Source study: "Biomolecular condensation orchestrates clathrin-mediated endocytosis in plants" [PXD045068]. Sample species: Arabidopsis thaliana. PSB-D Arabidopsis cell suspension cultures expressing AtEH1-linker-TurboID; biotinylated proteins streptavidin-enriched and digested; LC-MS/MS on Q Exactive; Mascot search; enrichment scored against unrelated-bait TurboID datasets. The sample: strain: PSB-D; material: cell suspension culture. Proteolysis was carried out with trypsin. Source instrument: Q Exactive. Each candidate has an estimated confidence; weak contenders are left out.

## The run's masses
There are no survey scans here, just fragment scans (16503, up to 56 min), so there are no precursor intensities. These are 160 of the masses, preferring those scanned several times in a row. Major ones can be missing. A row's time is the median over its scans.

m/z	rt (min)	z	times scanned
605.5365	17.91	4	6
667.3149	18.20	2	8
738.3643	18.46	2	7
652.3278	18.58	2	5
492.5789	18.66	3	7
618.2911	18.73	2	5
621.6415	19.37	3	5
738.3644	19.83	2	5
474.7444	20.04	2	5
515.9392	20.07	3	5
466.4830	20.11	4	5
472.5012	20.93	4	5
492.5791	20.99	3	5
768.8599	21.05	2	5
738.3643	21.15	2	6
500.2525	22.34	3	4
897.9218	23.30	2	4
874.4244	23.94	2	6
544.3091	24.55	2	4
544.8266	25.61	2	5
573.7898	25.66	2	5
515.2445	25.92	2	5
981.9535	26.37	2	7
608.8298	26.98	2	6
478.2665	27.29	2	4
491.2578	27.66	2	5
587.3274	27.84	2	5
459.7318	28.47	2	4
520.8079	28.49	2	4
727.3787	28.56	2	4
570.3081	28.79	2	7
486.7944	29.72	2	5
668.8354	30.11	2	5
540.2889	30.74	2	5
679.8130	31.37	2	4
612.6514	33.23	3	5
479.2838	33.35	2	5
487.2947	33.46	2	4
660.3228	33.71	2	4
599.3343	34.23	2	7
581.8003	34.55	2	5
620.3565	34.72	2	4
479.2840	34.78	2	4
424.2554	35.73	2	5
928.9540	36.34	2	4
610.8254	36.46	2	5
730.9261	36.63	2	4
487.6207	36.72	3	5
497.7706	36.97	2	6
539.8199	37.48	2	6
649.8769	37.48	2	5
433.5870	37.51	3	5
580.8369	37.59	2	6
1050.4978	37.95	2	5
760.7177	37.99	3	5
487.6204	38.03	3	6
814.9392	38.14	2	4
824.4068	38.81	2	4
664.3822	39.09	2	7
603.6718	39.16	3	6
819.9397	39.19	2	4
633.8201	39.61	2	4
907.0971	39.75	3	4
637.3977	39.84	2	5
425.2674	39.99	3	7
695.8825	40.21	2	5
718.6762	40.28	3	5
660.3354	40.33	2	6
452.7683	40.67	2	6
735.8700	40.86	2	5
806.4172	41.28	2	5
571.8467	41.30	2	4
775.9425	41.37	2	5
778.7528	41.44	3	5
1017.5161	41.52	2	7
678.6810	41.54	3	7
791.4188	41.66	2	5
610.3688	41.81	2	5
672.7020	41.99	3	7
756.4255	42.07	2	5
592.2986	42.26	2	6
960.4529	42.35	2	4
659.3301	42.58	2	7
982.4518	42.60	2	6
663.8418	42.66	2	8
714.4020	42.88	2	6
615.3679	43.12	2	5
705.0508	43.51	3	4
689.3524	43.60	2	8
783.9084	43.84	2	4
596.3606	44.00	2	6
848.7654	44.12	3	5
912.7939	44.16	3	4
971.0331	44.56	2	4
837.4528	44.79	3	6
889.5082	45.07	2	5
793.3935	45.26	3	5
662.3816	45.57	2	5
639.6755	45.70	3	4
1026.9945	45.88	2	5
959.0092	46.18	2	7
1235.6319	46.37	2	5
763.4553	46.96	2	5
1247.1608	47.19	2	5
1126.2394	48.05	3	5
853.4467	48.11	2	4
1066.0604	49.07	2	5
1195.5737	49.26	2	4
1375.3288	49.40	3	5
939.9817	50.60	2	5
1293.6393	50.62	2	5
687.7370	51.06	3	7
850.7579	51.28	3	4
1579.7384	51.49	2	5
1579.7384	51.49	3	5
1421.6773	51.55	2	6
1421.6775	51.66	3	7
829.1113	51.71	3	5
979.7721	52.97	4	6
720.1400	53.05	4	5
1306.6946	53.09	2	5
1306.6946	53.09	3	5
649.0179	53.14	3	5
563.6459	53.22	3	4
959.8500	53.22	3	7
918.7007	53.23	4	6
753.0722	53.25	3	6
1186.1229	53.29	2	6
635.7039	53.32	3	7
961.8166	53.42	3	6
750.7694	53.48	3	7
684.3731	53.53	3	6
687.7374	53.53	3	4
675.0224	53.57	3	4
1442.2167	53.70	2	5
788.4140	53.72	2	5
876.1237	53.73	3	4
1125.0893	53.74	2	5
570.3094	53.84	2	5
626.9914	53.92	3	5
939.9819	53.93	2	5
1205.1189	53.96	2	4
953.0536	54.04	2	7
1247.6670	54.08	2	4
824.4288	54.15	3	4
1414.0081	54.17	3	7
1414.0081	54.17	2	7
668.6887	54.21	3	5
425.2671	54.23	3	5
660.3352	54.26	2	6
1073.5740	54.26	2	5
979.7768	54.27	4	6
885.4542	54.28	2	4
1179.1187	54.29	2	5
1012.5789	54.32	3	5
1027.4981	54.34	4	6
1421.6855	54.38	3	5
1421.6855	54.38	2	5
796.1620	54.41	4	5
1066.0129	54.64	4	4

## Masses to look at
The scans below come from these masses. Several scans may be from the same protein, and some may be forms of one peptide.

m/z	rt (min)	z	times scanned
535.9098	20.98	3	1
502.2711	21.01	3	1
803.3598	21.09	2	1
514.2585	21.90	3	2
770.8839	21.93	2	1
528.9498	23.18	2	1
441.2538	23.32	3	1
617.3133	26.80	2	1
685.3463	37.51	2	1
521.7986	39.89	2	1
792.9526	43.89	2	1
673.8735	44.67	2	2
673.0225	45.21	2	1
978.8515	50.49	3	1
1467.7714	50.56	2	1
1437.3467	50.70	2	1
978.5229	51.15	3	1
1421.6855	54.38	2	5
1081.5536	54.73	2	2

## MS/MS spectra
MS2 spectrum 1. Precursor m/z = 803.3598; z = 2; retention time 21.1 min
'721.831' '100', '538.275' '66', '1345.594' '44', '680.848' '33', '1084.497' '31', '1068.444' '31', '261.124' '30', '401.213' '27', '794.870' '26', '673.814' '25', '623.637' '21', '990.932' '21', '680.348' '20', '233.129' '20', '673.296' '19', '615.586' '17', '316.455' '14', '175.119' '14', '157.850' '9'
Ranked matches:
1. YPSSSSASSVDHPER, 0.90
Identified fragments:
'721.831' '100' y14^2, '538.275' '66' y4, '1345.594' '44' y13, '680.848' '33' ?, '1084.497' '31' y10, '1068.444' '31' b11, '261.124' '30' b2, '401.213' '27' y3, '794.870' '26' ?, '673.814' '25' ?, '623.637' '21' ?, '990.932' '21' ?, '680.348' '20' ?, '233.129' '20' a2, '673.296' '19' y13^2, '615.586' '17' ?, '316.455' '14' ?, '175.119' '14' y1, '157.850' '9' ?

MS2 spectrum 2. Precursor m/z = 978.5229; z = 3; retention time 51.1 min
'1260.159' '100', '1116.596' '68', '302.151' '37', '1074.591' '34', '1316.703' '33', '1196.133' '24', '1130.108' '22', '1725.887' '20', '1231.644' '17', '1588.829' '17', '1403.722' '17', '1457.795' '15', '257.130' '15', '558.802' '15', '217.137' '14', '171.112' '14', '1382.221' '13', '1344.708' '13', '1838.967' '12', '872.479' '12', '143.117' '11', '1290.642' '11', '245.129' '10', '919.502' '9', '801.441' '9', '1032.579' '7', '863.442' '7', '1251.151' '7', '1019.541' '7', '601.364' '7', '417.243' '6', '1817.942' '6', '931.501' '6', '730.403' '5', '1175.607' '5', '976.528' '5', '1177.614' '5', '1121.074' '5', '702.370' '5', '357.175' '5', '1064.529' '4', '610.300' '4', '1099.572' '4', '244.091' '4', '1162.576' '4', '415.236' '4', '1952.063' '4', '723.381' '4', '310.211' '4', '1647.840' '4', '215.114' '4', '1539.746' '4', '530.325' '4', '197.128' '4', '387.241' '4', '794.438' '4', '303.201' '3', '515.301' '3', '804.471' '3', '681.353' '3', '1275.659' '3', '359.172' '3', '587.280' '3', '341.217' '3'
Ranked matches:
1. GIMLGADQPVILHMLDIPFAAEALNGVK, 0.99
Identified fragments:
'1260.159' '100' y24^2, '1116.596' '68' y11, '302.151' '37' b3, '1074.591' '34' y20^2, '1316.703' '33' y25^2, '1196.133' '24' y22^2, '1130.108' '22' y21-NH3^2, '1725.887' '20' y16, '1231.644' '17' y23^2, '1588.829' '17' y15, '1403.722' '17' ?, '1457.795' '15' y14, '257.130' '15' ?, '558.802' '15' y11^2, '217.137' '14' int(IM-CO), '171.112' '14' b2, '1382.221' '13' y26^2, '1344.708' '13' y13, '1838.967' '12' y17, '872.479' '12' y9, '143.117' '11' a2, '1290.642' '11' ?, '245.129' '10' int(IM), '919.502' '9' ?, '801.441' '9' y8, '1032.579' '7' ?, '863.442' '7' y16^2, '1251.151' '7' y24-H2O^2, '1019.541' '7' y10, '601.364' '7' y6, '417.243' '6' y4, '1817.942' '6' b17, '931.501' '6' ?, '730.403' '5' y7, '1175.607' '5' ?, '976.528' '5' y18^2, '1177.614' '5' ?, '1121.074' '5' ?, '702.370' '5' ?, '357.175' '5' int(LGAD), '1064.529' '4' ?, '610.300' '4' ?, '1099.572' '4' y11-NH3, '244.091' '4' int(DQ), '1162.576' '4' ?, '415.236' '4' b4, '1952.063' '4' y18, '723.381' '4' ?, '310.211' '4' int(PVI), '1647.840' '4' ?, '215.114' '4' ?, '1539.746' '4' ?, '530.325' '4' y5, '197.128' '4' int(PV), '387.241' '4' a4, '794.438' '4' ?, '303.201' '3' y3, '515.301' '3' ?, '804.471' '3' ?, '681.353' '3' ?, '1275.659' '3' ?, '359.172' '3' ?, '587.280' '3' int(PFAAEA), '341.217' '3' ?

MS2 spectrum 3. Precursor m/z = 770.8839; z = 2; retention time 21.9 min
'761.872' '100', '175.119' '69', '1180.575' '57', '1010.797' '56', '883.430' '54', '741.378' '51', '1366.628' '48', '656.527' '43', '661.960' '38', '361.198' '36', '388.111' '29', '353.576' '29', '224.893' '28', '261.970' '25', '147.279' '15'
Ranked matches:
1. GFRPAEGVQETGHR, 0.60
2. something else, 0.40
Identified fragments:
'761.872' '100' p-H2O^2, '175.119' '69' y1, '1180.575' '57' y11, '1010.797' '56' ?, '883.430' '54' y8, '741.378' '51' ?, '1366.628' '48' b13, '656.527' '43' ?, '661.960' '38' ?, '361.198' '36' b3, '388.111' '29' ?, '353.576' '29' ?, '224.893' '28' ?, '261.970' '25' ?, '147.279' '15' ?

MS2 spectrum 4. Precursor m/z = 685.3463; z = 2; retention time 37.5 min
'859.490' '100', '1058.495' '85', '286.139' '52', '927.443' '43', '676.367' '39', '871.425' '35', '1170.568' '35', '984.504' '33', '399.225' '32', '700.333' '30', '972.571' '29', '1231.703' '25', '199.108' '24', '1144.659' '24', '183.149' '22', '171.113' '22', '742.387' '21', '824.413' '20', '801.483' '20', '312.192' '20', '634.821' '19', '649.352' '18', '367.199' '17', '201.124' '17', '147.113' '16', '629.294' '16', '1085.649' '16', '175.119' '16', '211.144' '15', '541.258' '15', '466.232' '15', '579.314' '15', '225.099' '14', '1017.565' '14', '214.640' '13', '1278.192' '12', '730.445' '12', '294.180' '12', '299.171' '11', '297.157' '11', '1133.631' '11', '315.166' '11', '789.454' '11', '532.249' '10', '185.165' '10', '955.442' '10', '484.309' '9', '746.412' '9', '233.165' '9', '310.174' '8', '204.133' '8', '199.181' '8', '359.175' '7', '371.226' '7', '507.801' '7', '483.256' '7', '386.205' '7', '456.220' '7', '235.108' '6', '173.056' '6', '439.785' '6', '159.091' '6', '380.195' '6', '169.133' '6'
Ranked matches:
1. TPIMNLAFDGYK, 0.99
Identified fragments:
'859.490' '100' ?, '1058.495' '85' y9, '286.139' '52' ?, '927.443' '43' ?, '676.367' '39' ?, '871.425' '35' ?, '1170.568' '35' ?, '984.504' '33' ?, '399.225' '32' ?, '700.333' '30' y6, '972.571' '29' ?, '1231.703' '25' ?, '199.108' '24' b2, '1144.659' '24' ?, '183.149' '22' ?, '171.113' '22' a2, '742.387' '21' ?, '824.413' '20' ?, '801.483' '20' ?, '312.192' '20' b3, '634.821' '19' y11^2, '649.352' '18' ?, '367.199' '17' y3, '201.124' '17' ?, '147.113' '16' y1, '629.294' '16' y5, '1085.649' '16' ?, '175.119' '16' ?, '211.144' '15' ?, '541.258' '15' ?, '466.232' '15' ?, '579.314' '15' ?, '225.099' '14' ?, '1017.565' '14' ?, '214.640' '13' ?, '1278.192' '12' ?, '730.445' '12' ?, '294.180' '12' b3-H2O, '299.171' '11' int(NLA), '297.157' '11' ?, '1133.631' '11' ?, '315.166' '11' ?, '789.454' '11' ?, '532.249' '10' ?, '185.165' '10' ?, '955.442' '10' ?, '484.309' '9' ?, '746.412' '9' ?, '233.165' '9' ?, '310.174' '8' y2, '204.133' '8' ?, '199.181' '8' ?, '359.175' '7' int(IMN), '371.226' '7' ?, '507.801' '7' ?, '483.256' '7' ?, '386.205' '7' ?, '456.220' '7' ?, '235.108' '6' ?, '173.056' '6' ?, '439.785' '6' ?, '159.091' '6' ?, '380.195' '6' ?, '169.133' '6' ?

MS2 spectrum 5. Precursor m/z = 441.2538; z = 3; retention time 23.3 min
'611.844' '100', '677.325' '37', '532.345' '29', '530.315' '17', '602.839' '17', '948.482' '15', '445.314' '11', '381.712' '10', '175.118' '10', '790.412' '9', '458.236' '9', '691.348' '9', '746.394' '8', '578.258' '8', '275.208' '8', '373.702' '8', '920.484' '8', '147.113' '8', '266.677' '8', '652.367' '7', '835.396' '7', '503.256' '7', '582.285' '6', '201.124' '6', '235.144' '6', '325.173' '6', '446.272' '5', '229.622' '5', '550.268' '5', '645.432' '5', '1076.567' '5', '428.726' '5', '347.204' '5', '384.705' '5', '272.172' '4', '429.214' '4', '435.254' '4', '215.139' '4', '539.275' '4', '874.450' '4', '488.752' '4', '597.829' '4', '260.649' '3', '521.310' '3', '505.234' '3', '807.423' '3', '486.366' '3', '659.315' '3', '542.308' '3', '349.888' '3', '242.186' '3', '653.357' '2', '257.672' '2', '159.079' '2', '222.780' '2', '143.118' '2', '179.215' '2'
Ranked matches:
1. VYREELSGLKK, 0.99
Identified fragments:
'611.844' '100' y10^2, '677.325' '37' b5, '532.345' '29' y5, '530.315' '17' y9^2, '602.839' '17' y10-H2O^2, '948.482' '15' ?, '445.314' '11' y4, '381.712' '10' ?, '175.118' '10' ?, '790.412' '9' b6, '458.236' '9' ?, '691.348' '9' ?, '746.394' '8' ?, '578.258' '8' int(YREE), '275.208' '8' y2, '373.702' '8' ?, '920.484' '8' ?, '147.113' '8' y1, '266.677' '8' y5^2, '652.367' '7' ?, '835.396' '7' ?, '503.256' '7' ?, '582.285' '6' ?, '201.124' '6' int(LS), '235.144' '6' a2, '325.173' '6' ?, '446.272' '5' ?, '229.622' '5' ?, '550.268' '5' ?, '645.432' '5' y6, '1076.567' '5' ?, '428.726' '5' ?, '347.204' '5' ?, '384.705' '5' ?, '272.172' '4' ?, '429.214' '4' ?, '435.254' '4' p-H2O^3, '215.139' '4' ?, '539.275' '4' ?, '874.450' '4' ?, '488.752' '4' ?, '597.829' '4' ?, '260.649' '3' ?, '521.310' '3' y9-H2O^2, '505.234' '3' ?, '807.423' '3' ?, '486.366' '3' ?, '659.315' '3' b5-H2O, '542.308' '3' ?, '349.888' '3' ?, '242.186' '3' int(LK), '653.357' '2' ?, '257.672' '2' y5-H2O^2, '159.079' '2' ?, '222.780' '2' ?, '143.118' '2' ?, '179.215' '2' ?

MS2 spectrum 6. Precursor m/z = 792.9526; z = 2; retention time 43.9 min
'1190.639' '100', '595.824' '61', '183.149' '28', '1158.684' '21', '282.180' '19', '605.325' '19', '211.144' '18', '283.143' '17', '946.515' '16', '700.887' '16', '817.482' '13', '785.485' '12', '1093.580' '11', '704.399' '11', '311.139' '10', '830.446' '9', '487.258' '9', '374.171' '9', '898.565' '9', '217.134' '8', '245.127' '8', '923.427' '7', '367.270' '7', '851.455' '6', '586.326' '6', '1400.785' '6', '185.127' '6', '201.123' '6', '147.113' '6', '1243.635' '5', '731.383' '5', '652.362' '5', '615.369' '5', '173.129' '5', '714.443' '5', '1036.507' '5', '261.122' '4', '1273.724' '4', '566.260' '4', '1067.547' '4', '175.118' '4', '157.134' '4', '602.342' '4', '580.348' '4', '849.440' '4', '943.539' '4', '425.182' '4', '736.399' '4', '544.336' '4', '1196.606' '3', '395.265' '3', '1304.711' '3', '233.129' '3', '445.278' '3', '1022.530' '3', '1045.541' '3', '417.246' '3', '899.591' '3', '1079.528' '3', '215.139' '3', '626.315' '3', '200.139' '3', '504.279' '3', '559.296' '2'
Ranked matches:
1. LAPLPFELVTSAAQK, 0.99
Identified fragments:
'1190.639' '100' y11, '595.824' '61' y11^2, '183.149' '28' int(PL-CO), '1158.684' '21' ?, '282.180' '19' b3, '605.325' '19' y6, '211.144' '18' int(PL), '283.143' '17' ?, '946.515' '16' y9, '700.887' '16' y13^2, '817.482' '13' y8, '785.485' '12' ?, '1093.580' '11' y10, '704.399' '11' y7, '311.139' '10' ?, '830.446' '9' ?, '487.258' '9' y5-NH3, '374.171' '9' int(PFE), '898.565' '9' ?, '217.134' '8' int(PF-CO), '245.127' '8' int(PF), '923.427' '7' ?, '367.270' '7' a4, '851.455' '6' ?, '586.326' '6' int(PFELV), '1400.785' '6' y13, '185.127' '6' b2, '201.123' '6' int(VT), '147.113' '6' y1, '1243.635' '5' ?, '731.383' '5' ?, '652.362' '5' y12^2, '615.369' '5' ?, '173.129' '5' int(VT-CO), '714.443' '5' ?, '1036.507' '5' ?, '261.122' '4' ?, '1273.724' '4' ?, '566.260' '4' ?, '1067.547' '4' ?, '175.118' '4' ?, '157.134' '4' a2, '602.342' '4' ?, '580.348' '4' ?, '849.440' '4' ?, '943.539' '4' ?, '425.182' '4' ?, '736.399' '4' y14^2, '544.336' '4' ?, '1196.606' '3' ?, '395.265' '3' b4, '1304.711' '3' ?, '233.129' '3' ?, '445.278' '3' ?, '1022.530' '3' ?, '1045.541' '3' ?, '417.246' '3' y4, '899.591' '3' ?, '1079.528' '3' ?, '215.139' '3' ?, '626.315' '3' ?, '200.139' '3' ?, '504.279' '3' y5, '559.296' '2' ?

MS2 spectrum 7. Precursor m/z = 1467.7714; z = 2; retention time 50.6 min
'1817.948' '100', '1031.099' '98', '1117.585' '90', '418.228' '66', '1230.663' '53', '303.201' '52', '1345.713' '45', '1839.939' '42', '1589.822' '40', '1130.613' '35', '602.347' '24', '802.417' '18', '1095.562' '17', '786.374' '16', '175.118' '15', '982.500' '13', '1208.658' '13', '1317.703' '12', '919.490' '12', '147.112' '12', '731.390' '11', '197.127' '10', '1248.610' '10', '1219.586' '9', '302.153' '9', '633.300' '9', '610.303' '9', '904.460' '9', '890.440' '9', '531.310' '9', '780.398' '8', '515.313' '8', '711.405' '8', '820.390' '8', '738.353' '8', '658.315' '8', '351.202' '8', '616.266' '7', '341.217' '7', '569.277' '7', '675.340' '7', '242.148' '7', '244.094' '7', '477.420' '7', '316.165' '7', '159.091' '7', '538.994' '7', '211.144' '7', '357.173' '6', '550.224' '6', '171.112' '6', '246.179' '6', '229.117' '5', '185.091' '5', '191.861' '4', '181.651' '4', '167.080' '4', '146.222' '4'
Relative to scan 2, this peptide measures about 0.98 Da heavier. Shared peaks include that scan's b2, b3, b17 and y3. Shifted by that mass: scan 2's y4 to 418.23, y5 to 531.31, y6 to 602.35, y7 to 731.39, y8 to 802.42.
Ranked matches:
1. GIMLGADQPVILHMLDIPFAAEALN[Deamidated]GVK, 0.98
Identified fragments:
'1817.948' '100' b17, '1031.099' '98' ?, '1117.585' '90' y11, '418.228' '66' y4, '1230.663' '53' y12, '303.201' '52' y3, '1345.713' '45' b13, '1839.939' '42' y17, '1589.822' '40' y15, '1130.613' '35' y21-NH3^2, '602.347' '24' y6, '802.417' '18' y8, '1095.562' '17' b11, '786.374' '16' b8, '175.118' '15' ?, '982.500' '13' b10, '1208.658' '13' b12, '1317.703' '12' ?, '919.490' '12' ?, '147.112' '12' y1, '731.390' '11' y7, '197.127' '10' int(PV), '1248.610' '10' ?, '1219.586' '9' ?, '302.153' '9' b3, '633.300' '9' ?, '610.303' '9' ?, '904.460' '9' ?, '890.440' '9' ?, '531.310' '9' y5, '780.398' '8' ?, '515.313' '8' ?, '711.405' '8' ?, '820.390' '8' ?, '738.353' '8' ?, '658.315' '8' b7, '351.202' '8' ?, '616.266' '7' ?, '341.217' '7' ?, '569.277' '7' ?, '675.340' '7' ?, '242.148' '7' int(LGA), '244.094' '7' int(DQ), '477.420' '7' ?, '316.165' '7' int(PFA), '159.091' '7' ?, '538.994' '7' ?, '211.144' '7' int(IP), '357.173' '6' int(LGAD), '550.224' '6' ?, '171.112' '6' b2, '246.179' '6' y2, '229.117' '5' int(LD), '185.091' '5' ?, '191.861' '4' ?, '181.651' '4' ?, '167.080' '4' ?, '146.222' '4' ?

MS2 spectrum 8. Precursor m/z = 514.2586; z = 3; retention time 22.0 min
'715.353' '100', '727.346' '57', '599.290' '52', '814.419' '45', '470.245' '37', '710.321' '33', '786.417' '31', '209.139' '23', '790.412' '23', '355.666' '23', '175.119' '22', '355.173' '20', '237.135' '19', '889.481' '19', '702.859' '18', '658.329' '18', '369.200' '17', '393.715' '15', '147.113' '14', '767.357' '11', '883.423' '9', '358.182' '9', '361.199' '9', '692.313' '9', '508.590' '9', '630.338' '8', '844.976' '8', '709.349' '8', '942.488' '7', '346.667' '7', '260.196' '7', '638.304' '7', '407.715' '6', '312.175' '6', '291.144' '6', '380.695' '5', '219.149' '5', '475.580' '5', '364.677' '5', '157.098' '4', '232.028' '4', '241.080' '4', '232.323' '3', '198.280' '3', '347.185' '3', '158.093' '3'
Ranked matches:
1. GFRPAEGVQETGHR, 0.99
Identified fragments:
'715.353' '100' b7, '727.346' '57' y6, '599.290' '52' y5, '814.419' '45' b8, '470.245' '37' y4, '710.321' '33' y6-NH3, '786.417' '31' ?, '209.139' '23' ?, '790.412' '23' ?, '355.666' '23' y6-NH3^2, '175.119' '22' y1, '355.173' '20' y6-H2O^2, '237.135' '19' ?, '889.481' '19' ?, '702.859' '18' ?, '658.329' '18' b6, '369.200' '17' y3, '393.715' '15' ?, '147.113' '14' ?, '767.357' '11' ?, '883.423' '9' y8, '358.182' '9' b7^2, '361.199' '9' b3, '692.313' '9' ?, '508.590' '9' p-NH3^3, '630.338' '8' a6, '844.976' '8' ?, '709.349' '8' y6-H2O, '942.488' '7' b9, '346.667' '7' ?, '260.196' '7' ?, '638.304' '7' ?, '407.715' '6' b8^2, '312.175' '6' y2, '291.144' '6' y5-H2O^2, '380.695' '5' ?, '219.149' '5' ?, '475.580' '5' ?, '364.677' '5' ?, '157.098' '4' int(GV), '232.028' '4' ?, '241.080' '4' ?, '232.323' '3' ?, '198.280' '3' ?, '347.185' '3' ?, '158.093' '3' y1-NH3

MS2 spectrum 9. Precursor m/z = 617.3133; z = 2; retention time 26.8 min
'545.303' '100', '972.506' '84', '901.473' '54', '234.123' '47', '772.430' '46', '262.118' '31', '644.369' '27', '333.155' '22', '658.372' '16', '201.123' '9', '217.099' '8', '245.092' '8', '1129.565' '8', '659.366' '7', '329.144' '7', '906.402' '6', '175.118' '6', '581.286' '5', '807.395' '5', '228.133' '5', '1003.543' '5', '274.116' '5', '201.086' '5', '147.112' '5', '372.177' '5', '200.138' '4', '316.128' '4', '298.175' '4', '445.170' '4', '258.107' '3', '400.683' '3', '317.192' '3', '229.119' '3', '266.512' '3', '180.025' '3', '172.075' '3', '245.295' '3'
Ranked matches:
1. NFAEQVPSSVR, 0.99
Identified fragments:
'545.303' '100' y5, '972.506' '84' y9, '901.473' '54' y8, '234.123' '47' a2, '772.430' '46' y7, '262.118' '31' b2, '644.369' '27' y6, '333.155' '22' b3, '658.372' '16' ?, '201.123' '9' ?, '217.099' '8' ?, '245.092' '8' b2-NH3, '1129.565' '8' ?, '659.366' '7' ?, '329.144' '7' int(AEQ), '906.402' '6' ?, '175.118' '6' y1, '581.286' '5' ?, '807.395' '5' ?, '228.133' '5' int(QV), '1003.543' '5' ?, '274.116' '5' ?, '201.086' '5' int(AE), '147.112' '5' ?, '372.177' '5' ?, '200.138' '4' int(QV-CO), '316.128' '4' b3-NH3, '298.175' '4' ?, '445.170' '4' b4-NH3, '258.107' '3' int(EQ), '400.683' '3' ?, '317.192' '3' ?, '229.119' '3' ?, '266.512' '3' ?, '180.025' '3' ?, '172.075' '3' ?, '245.295' '3' ?

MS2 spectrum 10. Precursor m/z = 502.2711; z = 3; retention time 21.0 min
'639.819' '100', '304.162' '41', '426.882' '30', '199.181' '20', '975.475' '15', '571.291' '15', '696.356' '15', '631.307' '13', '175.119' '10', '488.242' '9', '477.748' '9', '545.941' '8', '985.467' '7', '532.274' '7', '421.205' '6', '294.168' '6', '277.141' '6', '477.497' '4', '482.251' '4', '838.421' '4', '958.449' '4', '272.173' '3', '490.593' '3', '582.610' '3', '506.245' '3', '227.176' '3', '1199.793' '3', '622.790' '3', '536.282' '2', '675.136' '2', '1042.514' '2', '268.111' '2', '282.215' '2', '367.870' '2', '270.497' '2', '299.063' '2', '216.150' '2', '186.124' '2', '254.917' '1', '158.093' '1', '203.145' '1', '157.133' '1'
Ranked matches:
1. LIHRPNNQLDER, 0.99
Identified fragments:
'639.819' '100' y10^2, '304.162' '41' y2, '426.882' '30' y10^3, '199.181' '20' a2, '975.475' '15' ?, '571.291' '15' y9^2, '696.356' '15' y11^2, '631.307' '13' y10-NH3^2, '175.119' '10' y1, '488.242' '9' ?, '477.748' '9' ?, '545.941' '8' ?, '985.467' '7' y8, '532.274' '7' y4, '421.205' '6' ?, '294.168' '6' int(HR), '277.141' '6' ?, '477.497' '4' ?, '482.251' '4' int(RPNN), '838.421' '4' ?, '958.449' '4' ?, '272.173' '3' ?, '490.593' '3' ?, '582.610' '3' ?, '506.245' '3' ?, '227.176' '3' b2, '1199.793' '3' ?, '622.790' '3' ?, '536.282' '2' ?, '675.136' '2' ?, '1042.514' '2' ?, '268.111' '2' ?, '282.215' '2' ?, '367.870' '2' ?, '270.497' '2' ?, '299.063' '2' ?, '216.150' '2' ?, '186.124' '2' ?, '254.917' '1' ?, '158.093' '1' y1-NH3, '203.145' '1' ?, '157.133' '1' ?

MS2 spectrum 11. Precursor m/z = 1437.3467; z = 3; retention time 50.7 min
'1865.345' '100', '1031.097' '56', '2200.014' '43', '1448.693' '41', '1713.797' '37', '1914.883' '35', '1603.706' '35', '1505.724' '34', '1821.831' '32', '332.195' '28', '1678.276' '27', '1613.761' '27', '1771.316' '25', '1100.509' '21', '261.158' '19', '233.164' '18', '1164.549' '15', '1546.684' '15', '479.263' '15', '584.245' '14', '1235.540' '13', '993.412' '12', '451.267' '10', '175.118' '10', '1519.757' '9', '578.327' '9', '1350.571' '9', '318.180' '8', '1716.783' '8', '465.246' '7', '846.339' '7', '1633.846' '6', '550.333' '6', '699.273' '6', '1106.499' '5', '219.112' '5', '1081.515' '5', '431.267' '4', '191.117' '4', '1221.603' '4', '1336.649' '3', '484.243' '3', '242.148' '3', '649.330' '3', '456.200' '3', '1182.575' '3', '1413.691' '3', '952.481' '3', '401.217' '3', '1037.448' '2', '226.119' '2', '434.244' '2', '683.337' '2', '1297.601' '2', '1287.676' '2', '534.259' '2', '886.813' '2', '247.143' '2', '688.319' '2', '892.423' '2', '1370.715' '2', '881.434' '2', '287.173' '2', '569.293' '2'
Ranked matches: not identified

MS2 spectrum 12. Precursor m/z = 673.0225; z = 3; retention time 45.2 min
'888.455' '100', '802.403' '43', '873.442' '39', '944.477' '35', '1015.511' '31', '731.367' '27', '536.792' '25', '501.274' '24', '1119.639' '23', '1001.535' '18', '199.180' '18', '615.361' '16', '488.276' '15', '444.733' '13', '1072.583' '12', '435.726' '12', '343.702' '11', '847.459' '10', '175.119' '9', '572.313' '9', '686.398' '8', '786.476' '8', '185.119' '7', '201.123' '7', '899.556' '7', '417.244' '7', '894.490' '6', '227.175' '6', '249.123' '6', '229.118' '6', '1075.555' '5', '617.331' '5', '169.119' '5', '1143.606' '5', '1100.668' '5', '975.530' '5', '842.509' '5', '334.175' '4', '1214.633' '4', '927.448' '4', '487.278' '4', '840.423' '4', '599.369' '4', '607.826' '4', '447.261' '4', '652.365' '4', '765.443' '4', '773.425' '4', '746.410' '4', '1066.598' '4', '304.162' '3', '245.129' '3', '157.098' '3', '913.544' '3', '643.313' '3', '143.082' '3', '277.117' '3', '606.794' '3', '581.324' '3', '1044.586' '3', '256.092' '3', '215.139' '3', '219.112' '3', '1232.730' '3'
Ranked matches:
1. RFPTLASDIAAAANEALER at M+1, 0.90
Identified fragments:
'888.455' '100' b8, '802.403' '43' y7, '873.442' '39' y8, '944.477' '35' y9, '1015.511' '31' y10, '731.367' '27' y6, '536.792' '25' b10^2, '501.274' '24' b9^2, '1119.639' '23' ?, '1001.535' '18' b9, '199.180' '18' ?, '615.361' '16' b5, '488.276' '15' y4, '444.733' '13' b8^2, '1072.583' '12' b10, '435.726' '12' b8-H2O^2, '343.702' '11' b6^2, '847.459' '10' ?, '175.119' '9' y1, '572.313' '9' b11^2, '686.398' '8' b6, '786.476' '8' ?, '185.119' '7' ?, '201.123' '7' int(DI-CO), '899.556' '7' ?, '417.244' '7' y3, '894.490' '6' ?, '227.175' '6' ?, '249.123' '6' ?, '229.118' '6' int(DI), '1075.555' '5' ?, '617.331' '5' y5, '169.119' '5' ?, '1143.606' '5' b11, '1100.668' '5' ?, '975.530' '5' ?, '842.509' '5' ?, '334.175' '4' ?, '1214.633' '4' ?, '927.448' '4' y9-NH3, '487.278' '4' ?, '840.423' '4' ?, '599.369' '4' ?, '607.826' '4' b12^2, '447.261' '4' ?, '652.365' '4' ?, '765.443' '4' ?, '773.425' '4' b7, '746.410' '4' ?, '1066.598' '4' ?, '304.162' '3' y2, '245.129' '3' int(FP), '157.098' '3' ?, '913.544' '3' ?, '643.313' '3' ?, '143.082' '3' int(AA), '277.117' '3' ?, '606.794' '3' ?, '581.324' '3' ?, '1044.586' '3' a10, '256.092' '3' ?, '215.139' '3' int(TL), '219.112' '3' ?, '1232.730' '3' ?

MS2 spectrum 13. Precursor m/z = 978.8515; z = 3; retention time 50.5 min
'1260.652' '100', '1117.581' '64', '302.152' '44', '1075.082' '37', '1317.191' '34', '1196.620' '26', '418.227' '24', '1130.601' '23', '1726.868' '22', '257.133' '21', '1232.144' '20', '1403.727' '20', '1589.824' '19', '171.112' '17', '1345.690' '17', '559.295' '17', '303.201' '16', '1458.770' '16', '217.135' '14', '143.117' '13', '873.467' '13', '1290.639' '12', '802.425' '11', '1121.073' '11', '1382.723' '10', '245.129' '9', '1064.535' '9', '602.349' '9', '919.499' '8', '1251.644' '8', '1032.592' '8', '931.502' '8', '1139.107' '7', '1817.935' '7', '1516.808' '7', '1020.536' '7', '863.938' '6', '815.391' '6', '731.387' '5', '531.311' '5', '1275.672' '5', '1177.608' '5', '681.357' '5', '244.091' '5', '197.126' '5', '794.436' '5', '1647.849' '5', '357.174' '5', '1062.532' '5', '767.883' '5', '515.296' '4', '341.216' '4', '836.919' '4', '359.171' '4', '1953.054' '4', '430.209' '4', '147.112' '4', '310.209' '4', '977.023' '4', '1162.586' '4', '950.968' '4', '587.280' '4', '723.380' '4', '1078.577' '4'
The same neutral mass as scan 7, at another charge and at about the same time. The peaks in common include scan 7's y1, y3, y4, y5, y6, y7, y8 and y11.
Ranked matches:
1. GIMLGADQPVILHMLDIPFAAEALN[Deamidated]GVK, 0.99
Identified fragments:
'1260.652' '100' y24^2, '1117.581' '64' y11, '302.152' '44' b3, '1075.082' '37' y20^2, '1317.191' '34' y25^2, '1196.620' '26' y22^2, '418.227' '24' y4, '1130.601' '23' y21-NH3^2, '1726.868' '22' y16, '257.133' '21' ?, '1232.144' '20' y23^2, '1403.727' '20' ?, '1589.824' '19' b15, '171.112' '17' b2, '1345.690' '17' y13, '559.295' '17' y11^2, '303.201' '16' y3, '1458.770' '16' y14, '217.135' '14' int(IM-CO), '143.117' '13' a2, '873.467' '13' y9, '1290.639' '12' ?, '802.425' '11' y8, '1121.073' '11' ?, '1382.723' '10' y26^2, '245.129' '9' int(IM), '1064.535' '9' ?, '602.349' '9' y6, '919.499' '8' ?, '1251.644' '8' y24-H2O^2, '1032.592' '8' ?, '931.502' '8' ?, '1139.107' '7' y21^2, '1817.935' '7' b17, '1516.808' '7' ?, '1020.536' '7' y10, '863.938' '6' y16^2, '815.391' '6' ?, '731.387' '5' y7, '531.311' '5' y5, '1275.672' '5' ?, '1177.608' '5' ?, '681.357' '5' ?, '244.091' '5' int(DQ), '197.126' '5' int(PV), '794.436' '5' ?, '1647.849' '5' ?, '357.174' '5' int(LGAD), '1062.532' '5' ?, '767.883' '5' ?, '515.296' '4' ?, '341.216' '4' ?, '836.919' '4' ?, '359.171' '4' ?, '1953.054' '4' y18, '430.209' '4' ?, '147.112' '4' y1, '310.209' '4' int(PVI), '977.023' '4' y18^2, '1162.586' '4' ?, '950.968' '4' ?, '587.280' '4' int(PFAAEA), '723.380' '4' ?, '1078.577' '4' ?

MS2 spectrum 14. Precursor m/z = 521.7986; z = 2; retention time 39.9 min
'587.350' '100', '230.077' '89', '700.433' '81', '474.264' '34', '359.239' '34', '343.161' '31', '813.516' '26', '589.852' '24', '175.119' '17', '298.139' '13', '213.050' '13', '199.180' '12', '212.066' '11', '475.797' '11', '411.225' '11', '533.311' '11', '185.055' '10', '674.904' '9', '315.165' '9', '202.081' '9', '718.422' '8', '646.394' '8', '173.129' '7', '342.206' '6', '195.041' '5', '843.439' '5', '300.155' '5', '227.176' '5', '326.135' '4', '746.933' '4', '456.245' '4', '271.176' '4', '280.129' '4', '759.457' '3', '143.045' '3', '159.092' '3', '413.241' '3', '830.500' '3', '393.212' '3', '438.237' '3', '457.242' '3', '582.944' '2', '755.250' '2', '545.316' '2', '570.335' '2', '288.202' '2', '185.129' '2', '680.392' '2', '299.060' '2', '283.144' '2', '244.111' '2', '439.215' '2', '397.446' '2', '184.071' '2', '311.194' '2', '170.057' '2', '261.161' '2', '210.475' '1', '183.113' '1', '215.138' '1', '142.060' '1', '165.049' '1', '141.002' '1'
Ranked matches:
1. DNLLIDALR, 0.99
Identified fragments:
'587.350' '100' y5, '230.077' '89' b2, '700.433' '81' y6, '474.264' '34' y4, '359.239' '34' y3, '343.161' '31' b3, '813.516' '26' y7, '589.852' '24' ?, '175.119' '17' y1, '298.139' '13' ?, '213.050' '13' b2-NH3, '199.180' '12' int(LL-CO), '212.066' '11' b2-H2O, '475.797' '11' ?, '411.225' '11' ?, '533.311' '11' ?, '185.055' '10' ?, '674.904' '9' ?, '315.165' '9' a3, '202.081' '9' a2, '718.422' '8' ?, '646.394' '8' ?, '173.129' '7' ?, '342.206' '6' y6-NH3^2, '195.041' '5' ?, '843.439' '5' ?, '300.155' '5' int(IDA), '227.176' '5' int(LL), '326.135' '4' b3-NH3, '746.933' '4' ?, '456.245' '4' b4, '271.176' '4' y2-NH3, '280.129' '4' ?, '759.457' '3' ?, '143.045' '3' ?, '159.092' '3' ?, '413.241' '3' int(LIDA), '830.500' '3' ?, '393.212' '3' ?, '438.237' '3' b4-H2O, '457.242' '3' y4-NH3, '582.944' '2' ?, '755.250' '2' ?, '545.316' '2' ?, '570.335' '2' ?, '288.202' '2' y2, '185.129' '2' int(AL), '680.392' '2' ?, '299.060' '2' ?, '283.144' '2' ?, '244.111' '2' ?, '439.215' '2' b4-NH3, '397.446' '2' ?, '184.071' '2' ?, '311.194' '2' ?, '170.057' '2' ?, '261.161' '2' ?, '210.475' '1' ?, '183.113' '1' ?, '215.138' '1' ?, '142.060' '1' ?, '165.049' '1' ?, '141.002' '1' ?

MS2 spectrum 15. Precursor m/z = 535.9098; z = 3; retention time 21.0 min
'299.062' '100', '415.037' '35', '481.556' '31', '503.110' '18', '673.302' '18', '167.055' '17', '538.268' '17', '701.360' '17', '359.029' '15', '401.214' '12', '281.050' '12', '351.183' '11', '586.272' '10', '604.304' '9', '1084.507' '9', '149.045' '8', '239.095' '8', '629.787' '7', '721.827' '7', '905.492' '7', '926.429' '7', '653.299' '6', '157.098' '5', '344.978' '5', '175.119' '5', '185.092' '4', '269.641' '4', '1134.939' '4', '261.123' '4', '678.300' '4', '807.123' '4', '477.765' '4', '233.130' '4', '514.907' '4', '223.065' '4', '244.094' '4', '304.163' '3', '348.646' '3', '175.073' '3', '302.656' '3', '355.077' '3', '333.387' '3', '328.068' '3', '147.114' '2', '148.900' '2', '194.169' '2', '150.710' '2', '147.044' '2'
Same neutral mass as scan 1, at another charge and at about the same time. Recurring here: that scan's b2, y1, y3, y4, y10, y13^2 and y14^2.
Ranked matches:
1. YPSSSSASSVDHPER, 0.99
Identified fragments:
'299.062' '100' ?, '415.037' '35' ?, '481.556' '31' y14^3, '503.110' '18' ?, '673.302' '18' y13^2, '167.055' '17' ?, '538.268' '17' y4, '701.360' '17' ?, '359.029' '15' ?, '401.214' '12' y3, '281.050' '12' ?, '351.183' '11' ?, '586.272' '10' y11^2, '604.304' '9' ?, '1084.507' '9' y10, '149.045' '8' ?, '239.095' '8' ?, '629.787' '7' y12^2, '721.827' '7' y14^2, '905.492' '7' ?, '926.429' '7' y8, '653.299' '6' y5, '157.098' '5' ?, '344.978' '5' ?, '175.119' '5' y1, '185.092' '4' ?, '269.641' '4' y4^2, '1134.939' '4' ?, '261.123' '4' b2, '678.300' '4' ?, '807.123' '4' ?, '477.765' '4' ?, '233.130' '4' a2, '514.907' '4' ?, '223.065' '4' ?, '244.094' '4' ?, '304.163' '3' y2, '348.646' '3' ?, '175.073' '3' ?, '302.656' '3' ?, '355.077' '3' ?, '333.387' '3' ?, '328.068' '3' ?, '147.114' '2' ?, '148.900' '2' ?, '194.169' '2' ?, '150.710' '2' ?, '147.044' '2' ?

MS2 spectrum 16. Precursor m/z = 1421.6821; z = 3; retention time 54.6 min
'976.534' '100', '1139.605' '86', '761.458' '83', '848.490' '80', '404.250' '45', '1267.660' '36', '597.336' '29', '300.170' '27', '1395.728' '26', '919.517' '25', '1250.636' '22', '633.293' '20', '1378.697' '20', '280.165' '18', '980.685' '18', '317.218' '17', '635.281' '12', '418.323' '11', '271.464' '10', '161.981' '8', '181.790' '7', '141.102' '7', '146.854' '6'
Ranked matches: no confident match

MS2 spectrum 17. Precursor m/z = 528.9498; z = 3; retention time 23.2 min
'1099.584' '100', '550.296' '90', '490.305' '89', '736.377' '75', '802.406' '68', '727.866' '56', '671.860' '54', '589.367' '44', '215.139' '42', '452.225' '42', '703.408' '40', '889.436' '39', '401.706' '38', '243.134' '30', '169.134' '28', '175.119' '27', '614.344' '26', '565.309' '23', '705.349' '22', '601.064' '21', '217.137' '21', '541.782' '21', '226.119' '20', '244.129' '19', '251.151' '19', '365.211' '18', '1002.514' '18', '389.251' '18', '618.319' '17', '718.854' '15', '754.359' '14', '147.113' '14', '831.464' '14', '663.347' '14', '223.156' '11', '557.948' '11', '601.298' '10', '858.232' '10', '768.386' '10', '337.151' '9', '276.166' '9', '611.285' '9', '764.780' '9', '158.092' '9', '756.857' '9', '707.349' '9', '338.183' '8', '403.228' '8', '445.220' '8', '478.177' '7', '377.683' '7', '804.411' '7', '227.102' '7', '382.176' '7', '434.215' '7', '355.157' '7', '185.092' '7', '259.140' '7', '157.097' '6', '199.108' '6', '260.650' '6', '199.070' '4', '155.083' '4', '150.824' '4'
Ranked matches:
1. IEDKPGNQNVTLTR, 0.99
Identified fragments:
'1099.584' '100' y10, '550.296' '90' y10^2, '490.305' '89' ?, '736.377' '75' y13^2, '802.406' '68' ?, '727.866' '56' y13-NH3^2, '671.860' '54' y12^2, '589.367' '44' y5, '215.139' '42' a2, '452.225' '42' ?, '703.408' '40' y6, '889.436' '39' ?, '401.706' '38' ?, '243.134' '30' b2, '169.134' '28' ?, '175.119' '27' y1, '614.344' '26' y11^2, '565.309' '23' ?, '705.349' '22' ?, '601.064' '21' ?, '217.137' '21' ?, '541.782' '21' y10-NH3^2, '226.119' '20' ?, '244.129' '19' int(DK), '251.151' '19' ?, '365.211' '18' ?, '1002.514' '18' ?, '389.251' '18' y3, '618.319' '17' ?, '718.854' '15' ?, '754.359' '14' ?, '147.113' '14' ?, '831.464' '14' y7, '663.347' '14' y12-NH3^2, '223.156' '11' ?, '557.948' '11' ?, '601.298' '10' ?, '858.232' '10' ?, '768.386' '10' ?, '337.151' '9' ?, '276.166' '9' y2, '611.285' '9' ?, '764.780' '9' ?, '158.092' '9' y1-NH3, '756.857' '9' ?, '707.349' '9' ?, '338.183' '8' ?, '403.228' '8' ?, '445.220' '8' ?, '478.177' '7' ?, '377.683' '7' ?, '804.411' '7' ?, '227.102' '7' ?, '382.176' '7' ?, '434.215' '7' ?, '355.157' '7' ?, '185.092' '7' ?, '259.140' '7' y2-NH3, '157.097' '6' ?, '199.108' '6' ?, '260.650' '6' ?, '199.070' '4' ?, '155.083' '4' int(PG), '150.824' '4' ?

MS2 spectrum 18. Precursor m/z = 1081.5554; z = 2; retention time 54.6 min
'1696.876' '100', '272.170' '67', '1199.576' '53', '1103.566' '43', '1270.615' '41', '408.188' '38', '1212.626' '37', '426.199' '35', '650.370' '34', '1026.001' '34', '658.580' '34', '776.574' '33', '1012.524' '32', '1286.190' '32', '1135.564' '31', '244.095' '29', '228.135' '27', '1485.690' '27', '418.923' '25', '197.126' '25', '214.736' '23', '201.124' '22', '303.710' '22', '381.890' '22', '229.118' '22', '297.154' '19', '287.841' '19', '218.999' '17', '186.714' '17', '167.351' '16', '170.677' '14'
Ranked matches: unassigned

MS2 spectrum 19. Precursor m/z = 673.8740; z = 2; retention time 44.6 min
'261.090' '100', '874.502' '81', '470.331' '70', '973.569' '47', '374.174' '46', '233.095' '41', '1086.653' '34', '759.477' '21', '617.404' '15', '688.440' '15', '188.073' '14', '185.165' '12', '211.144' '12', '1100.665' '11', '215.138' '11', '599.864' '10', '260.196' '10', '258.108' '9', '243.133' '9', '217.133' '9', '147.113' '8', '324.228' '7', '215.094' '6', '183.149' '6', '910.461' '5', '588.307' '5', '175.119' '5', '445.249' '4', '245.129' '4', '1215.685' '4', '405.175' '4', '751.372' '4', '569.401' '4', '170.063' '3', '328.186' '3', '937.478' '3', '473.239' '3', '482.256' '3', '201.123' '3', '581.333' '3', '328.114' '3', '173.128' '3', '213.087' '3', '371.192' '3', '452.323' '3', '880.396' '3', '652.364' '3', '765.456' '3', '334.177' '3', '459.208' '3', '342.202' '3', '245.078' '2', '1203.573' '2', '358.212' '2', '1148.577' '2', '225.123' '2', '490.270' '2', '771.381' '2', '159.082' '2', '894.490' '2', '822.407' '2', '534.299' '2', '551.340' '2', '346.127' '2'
Ranked matches:
1. MELVDAAFPLLK, 0.99
Identified fragments:
'261.090' '100' b2, '874.502' '81' y8, '470.331' '70' y4, '973.569' '47' y9, '374.174' '46' b3, '233.095' '41' a2, '1086.653' '34' y10, '759.477' '21' y7, '617.404' '15' y5, '688.440' '15' y6, '188.073' '14' ?, '185.165' '12' ?, '211.144' '12' int(PL), '1100.665' '11' ?, '215.138' '11' int(EL-CO), '599.864' '10' ?, '260.196' '10' y2, '258.108' '9' int(DAA), '243.133' '9' int(EL), '217.133' '9' int(FP-CO), '147.113' '8' y1, '324.228' '7' int(PLL), '215.094' '6' ?, '183.149' '6' int(PL-CO), '910.461' '5' ?, '588.307' '5' ?, '175.119' '5' ?, '445.249' '4' a4, '245.129' '4' int(FP), '1215.685' '4' y11, '405.175' '4' int(DAAF), '751.372' '4' ?, '569.401' '4' ?, '170.063' '3' ?, '328.186' '3' int(LVD), '937.478' '3' ?, '473.239' '3' b4, '482.256' '3' ?, '201.123' '3' ?, '581.333' '3' ?, '328.114' '3' ?, '173.128' '3' ?, '213.087' '3' ?, '371.192' '3' ?, '452.323' '3' y4-H2O, '880.396' '3' ?, '652.364' '3' ?, '765.456' '3' ?, '334.177' '3' ?, '459.208' '3' ?, '342.202' '3' int(ELV), '245.078' '2' ?, '1203.573' '2' ?, '358.212' '2' int(FPL), '1148.577' '2' ?, '225.123' '2' int(EL-H2O), '490.270' '2' ?, '771.381' '2' ?, '159.082' '2' ?, '894.490' '2' ?, '822.407' '2' ?, '534.299' '2' ?, '551.340' '2' ?, '346.127' '2' ?

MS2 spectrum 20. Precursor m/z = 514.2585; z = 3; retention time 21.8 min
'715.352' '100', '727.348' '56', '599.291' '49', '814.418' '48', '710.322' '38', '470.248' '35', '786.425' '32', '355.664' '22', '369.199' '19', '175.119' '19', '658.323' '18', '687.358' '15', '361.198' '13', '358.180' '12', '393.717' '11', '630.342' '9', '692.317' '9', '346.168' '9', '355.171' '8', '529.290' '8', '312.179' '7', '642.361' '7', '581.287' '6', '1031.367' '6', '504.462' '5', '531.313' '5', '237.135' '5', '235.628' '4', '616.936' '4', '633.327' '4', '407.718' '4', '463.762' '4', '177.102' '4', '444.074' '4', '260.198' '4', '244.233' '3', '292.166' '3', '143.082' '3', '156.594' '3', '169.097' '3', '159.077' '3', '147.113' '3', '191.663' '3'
Same precursor as scan 8 and at about the same time. The peaks in common include scan 8's b8, b8^2, y1, y2, y3, y4, y5 and y6.
Ranked matches:
1. GFRPAEGVQETGHR, 0.99
Identified fragments:
'715.352' '100' b7, '727.348' '56' y6, '599.291' '49' y5, '814.418' '48' b8, '710.322' '38' y6-NH3, '470.248' '35' y4, '786.425' '32' a8, '355.664' '22' y6-NH3^2, '369.199' '19' y3, '175.119' '19' y1, '658.323' '18' b6, '687.358' '15' a7, '361.198' '13' b3, '358.180' '12' b7^2, '393.717' '11' ?, '630.342' '9' ?, '692.317' '9' ?, '346.168' '9' ?, '355.171' '8' y6-H2O^2, '529.290' '8' b5, '312.179' '7' y2, '642.361' '7' ?, '581.287' '6' y5-H2O, '1031.367' '6' ?, '504.462' '5' ?, '531.313' '5' ?, '237.135' '5' ?, '235.628' '4' y4^2, '616.936' '4' ?, '633.327' '4' ?, '407.718' '4' b8^2, '463.762' '4' ?, '177.102' '4' a2, '444.074' '4' ?, '260.198' '4' ?, '244.233' '3' ?, '292.166' '3' ?, '143.082' '3' ?, '156.594' '3' y2^2, '169.097' '3' int(PA), '159.077' '3' int(TG), '147.113' '3' ?, '191.663' '3' ?

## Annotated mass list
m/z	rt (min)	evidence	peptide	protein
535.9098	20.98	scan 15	YPSSSSASSVDHPER	SCL14
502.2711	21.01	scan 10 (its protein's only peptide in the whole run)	LIHRPNNQLDER	SIS8 (rests on one peptide)
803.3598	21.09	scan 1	YPSSSSASSVDHPER	SCL14
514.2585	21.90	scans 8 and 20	GFRPAEGVQETGHR	SCL14
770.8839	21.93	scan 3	GFRPAEGVQETGHR (uncertain)	SCL14, if the peptide is right
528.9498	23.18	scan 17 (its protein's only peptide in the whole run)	IEDKPGNQNVTLTR	At2g39795 (rests on one peptide)
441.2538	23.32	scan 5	VYREELSGLKK	Uveal autoantigen with coiled-coil/ankyrin (A0A1P8B3W0)
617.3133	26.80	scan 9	NFAEQVPSSVR	SCD2
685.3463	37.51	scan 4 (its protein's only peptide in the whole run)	TPIMNLAFDGYK	EFD (rests on one peptide)
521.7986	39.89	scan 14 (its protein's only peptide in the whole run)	DNLLIDALR	VOZ2 (rests on one peptide)
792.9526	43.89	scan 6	LAPLPFELVTSAAQK	SCD2
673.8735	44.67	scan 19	MELVDAAFPLLK	MDH2
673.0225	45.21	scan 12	RFPTLASDIAAAANEALER at M+1	DRP1C
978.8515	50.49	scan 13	GIMLGADQPVILHMLDIPFAAEALN[Deamidated]GVK	MDH2
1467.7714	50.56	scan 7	GIMLGADQPVILHMLDIPFAAEALN[Deamidated]GVK	MDH2
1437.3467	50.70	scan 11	not assigned	-
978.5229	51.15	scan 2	GIMLGADQPVILHMLDIPFAAEALNGVK	MDH2
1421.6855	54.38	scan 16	not assigned	-
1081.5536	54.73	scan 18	not assigned	-

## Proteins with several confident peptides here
- Scans 1, 8, 15 and 20: 2 peptides of Scarecrow-like protein 14 (SCL14, Q9XE58). These scans cover residues 127-141 and 543-556 of its 769 residues. Scan 3 may belong here too.
- Scans 2, 7, 13 and 19: 2 peptides of Malate dehydrogenase 2, cytoplasmic (MDH2, P57106). These scans cover residues 28-67 of its 332 residues.
- Scans 6 and 9: 2 peptides of Coiled-coil domain-containing protein SCD2 (SCD2, Q8RWD5). These scans cover residues 136-146 and 380-394 of its 577 residues.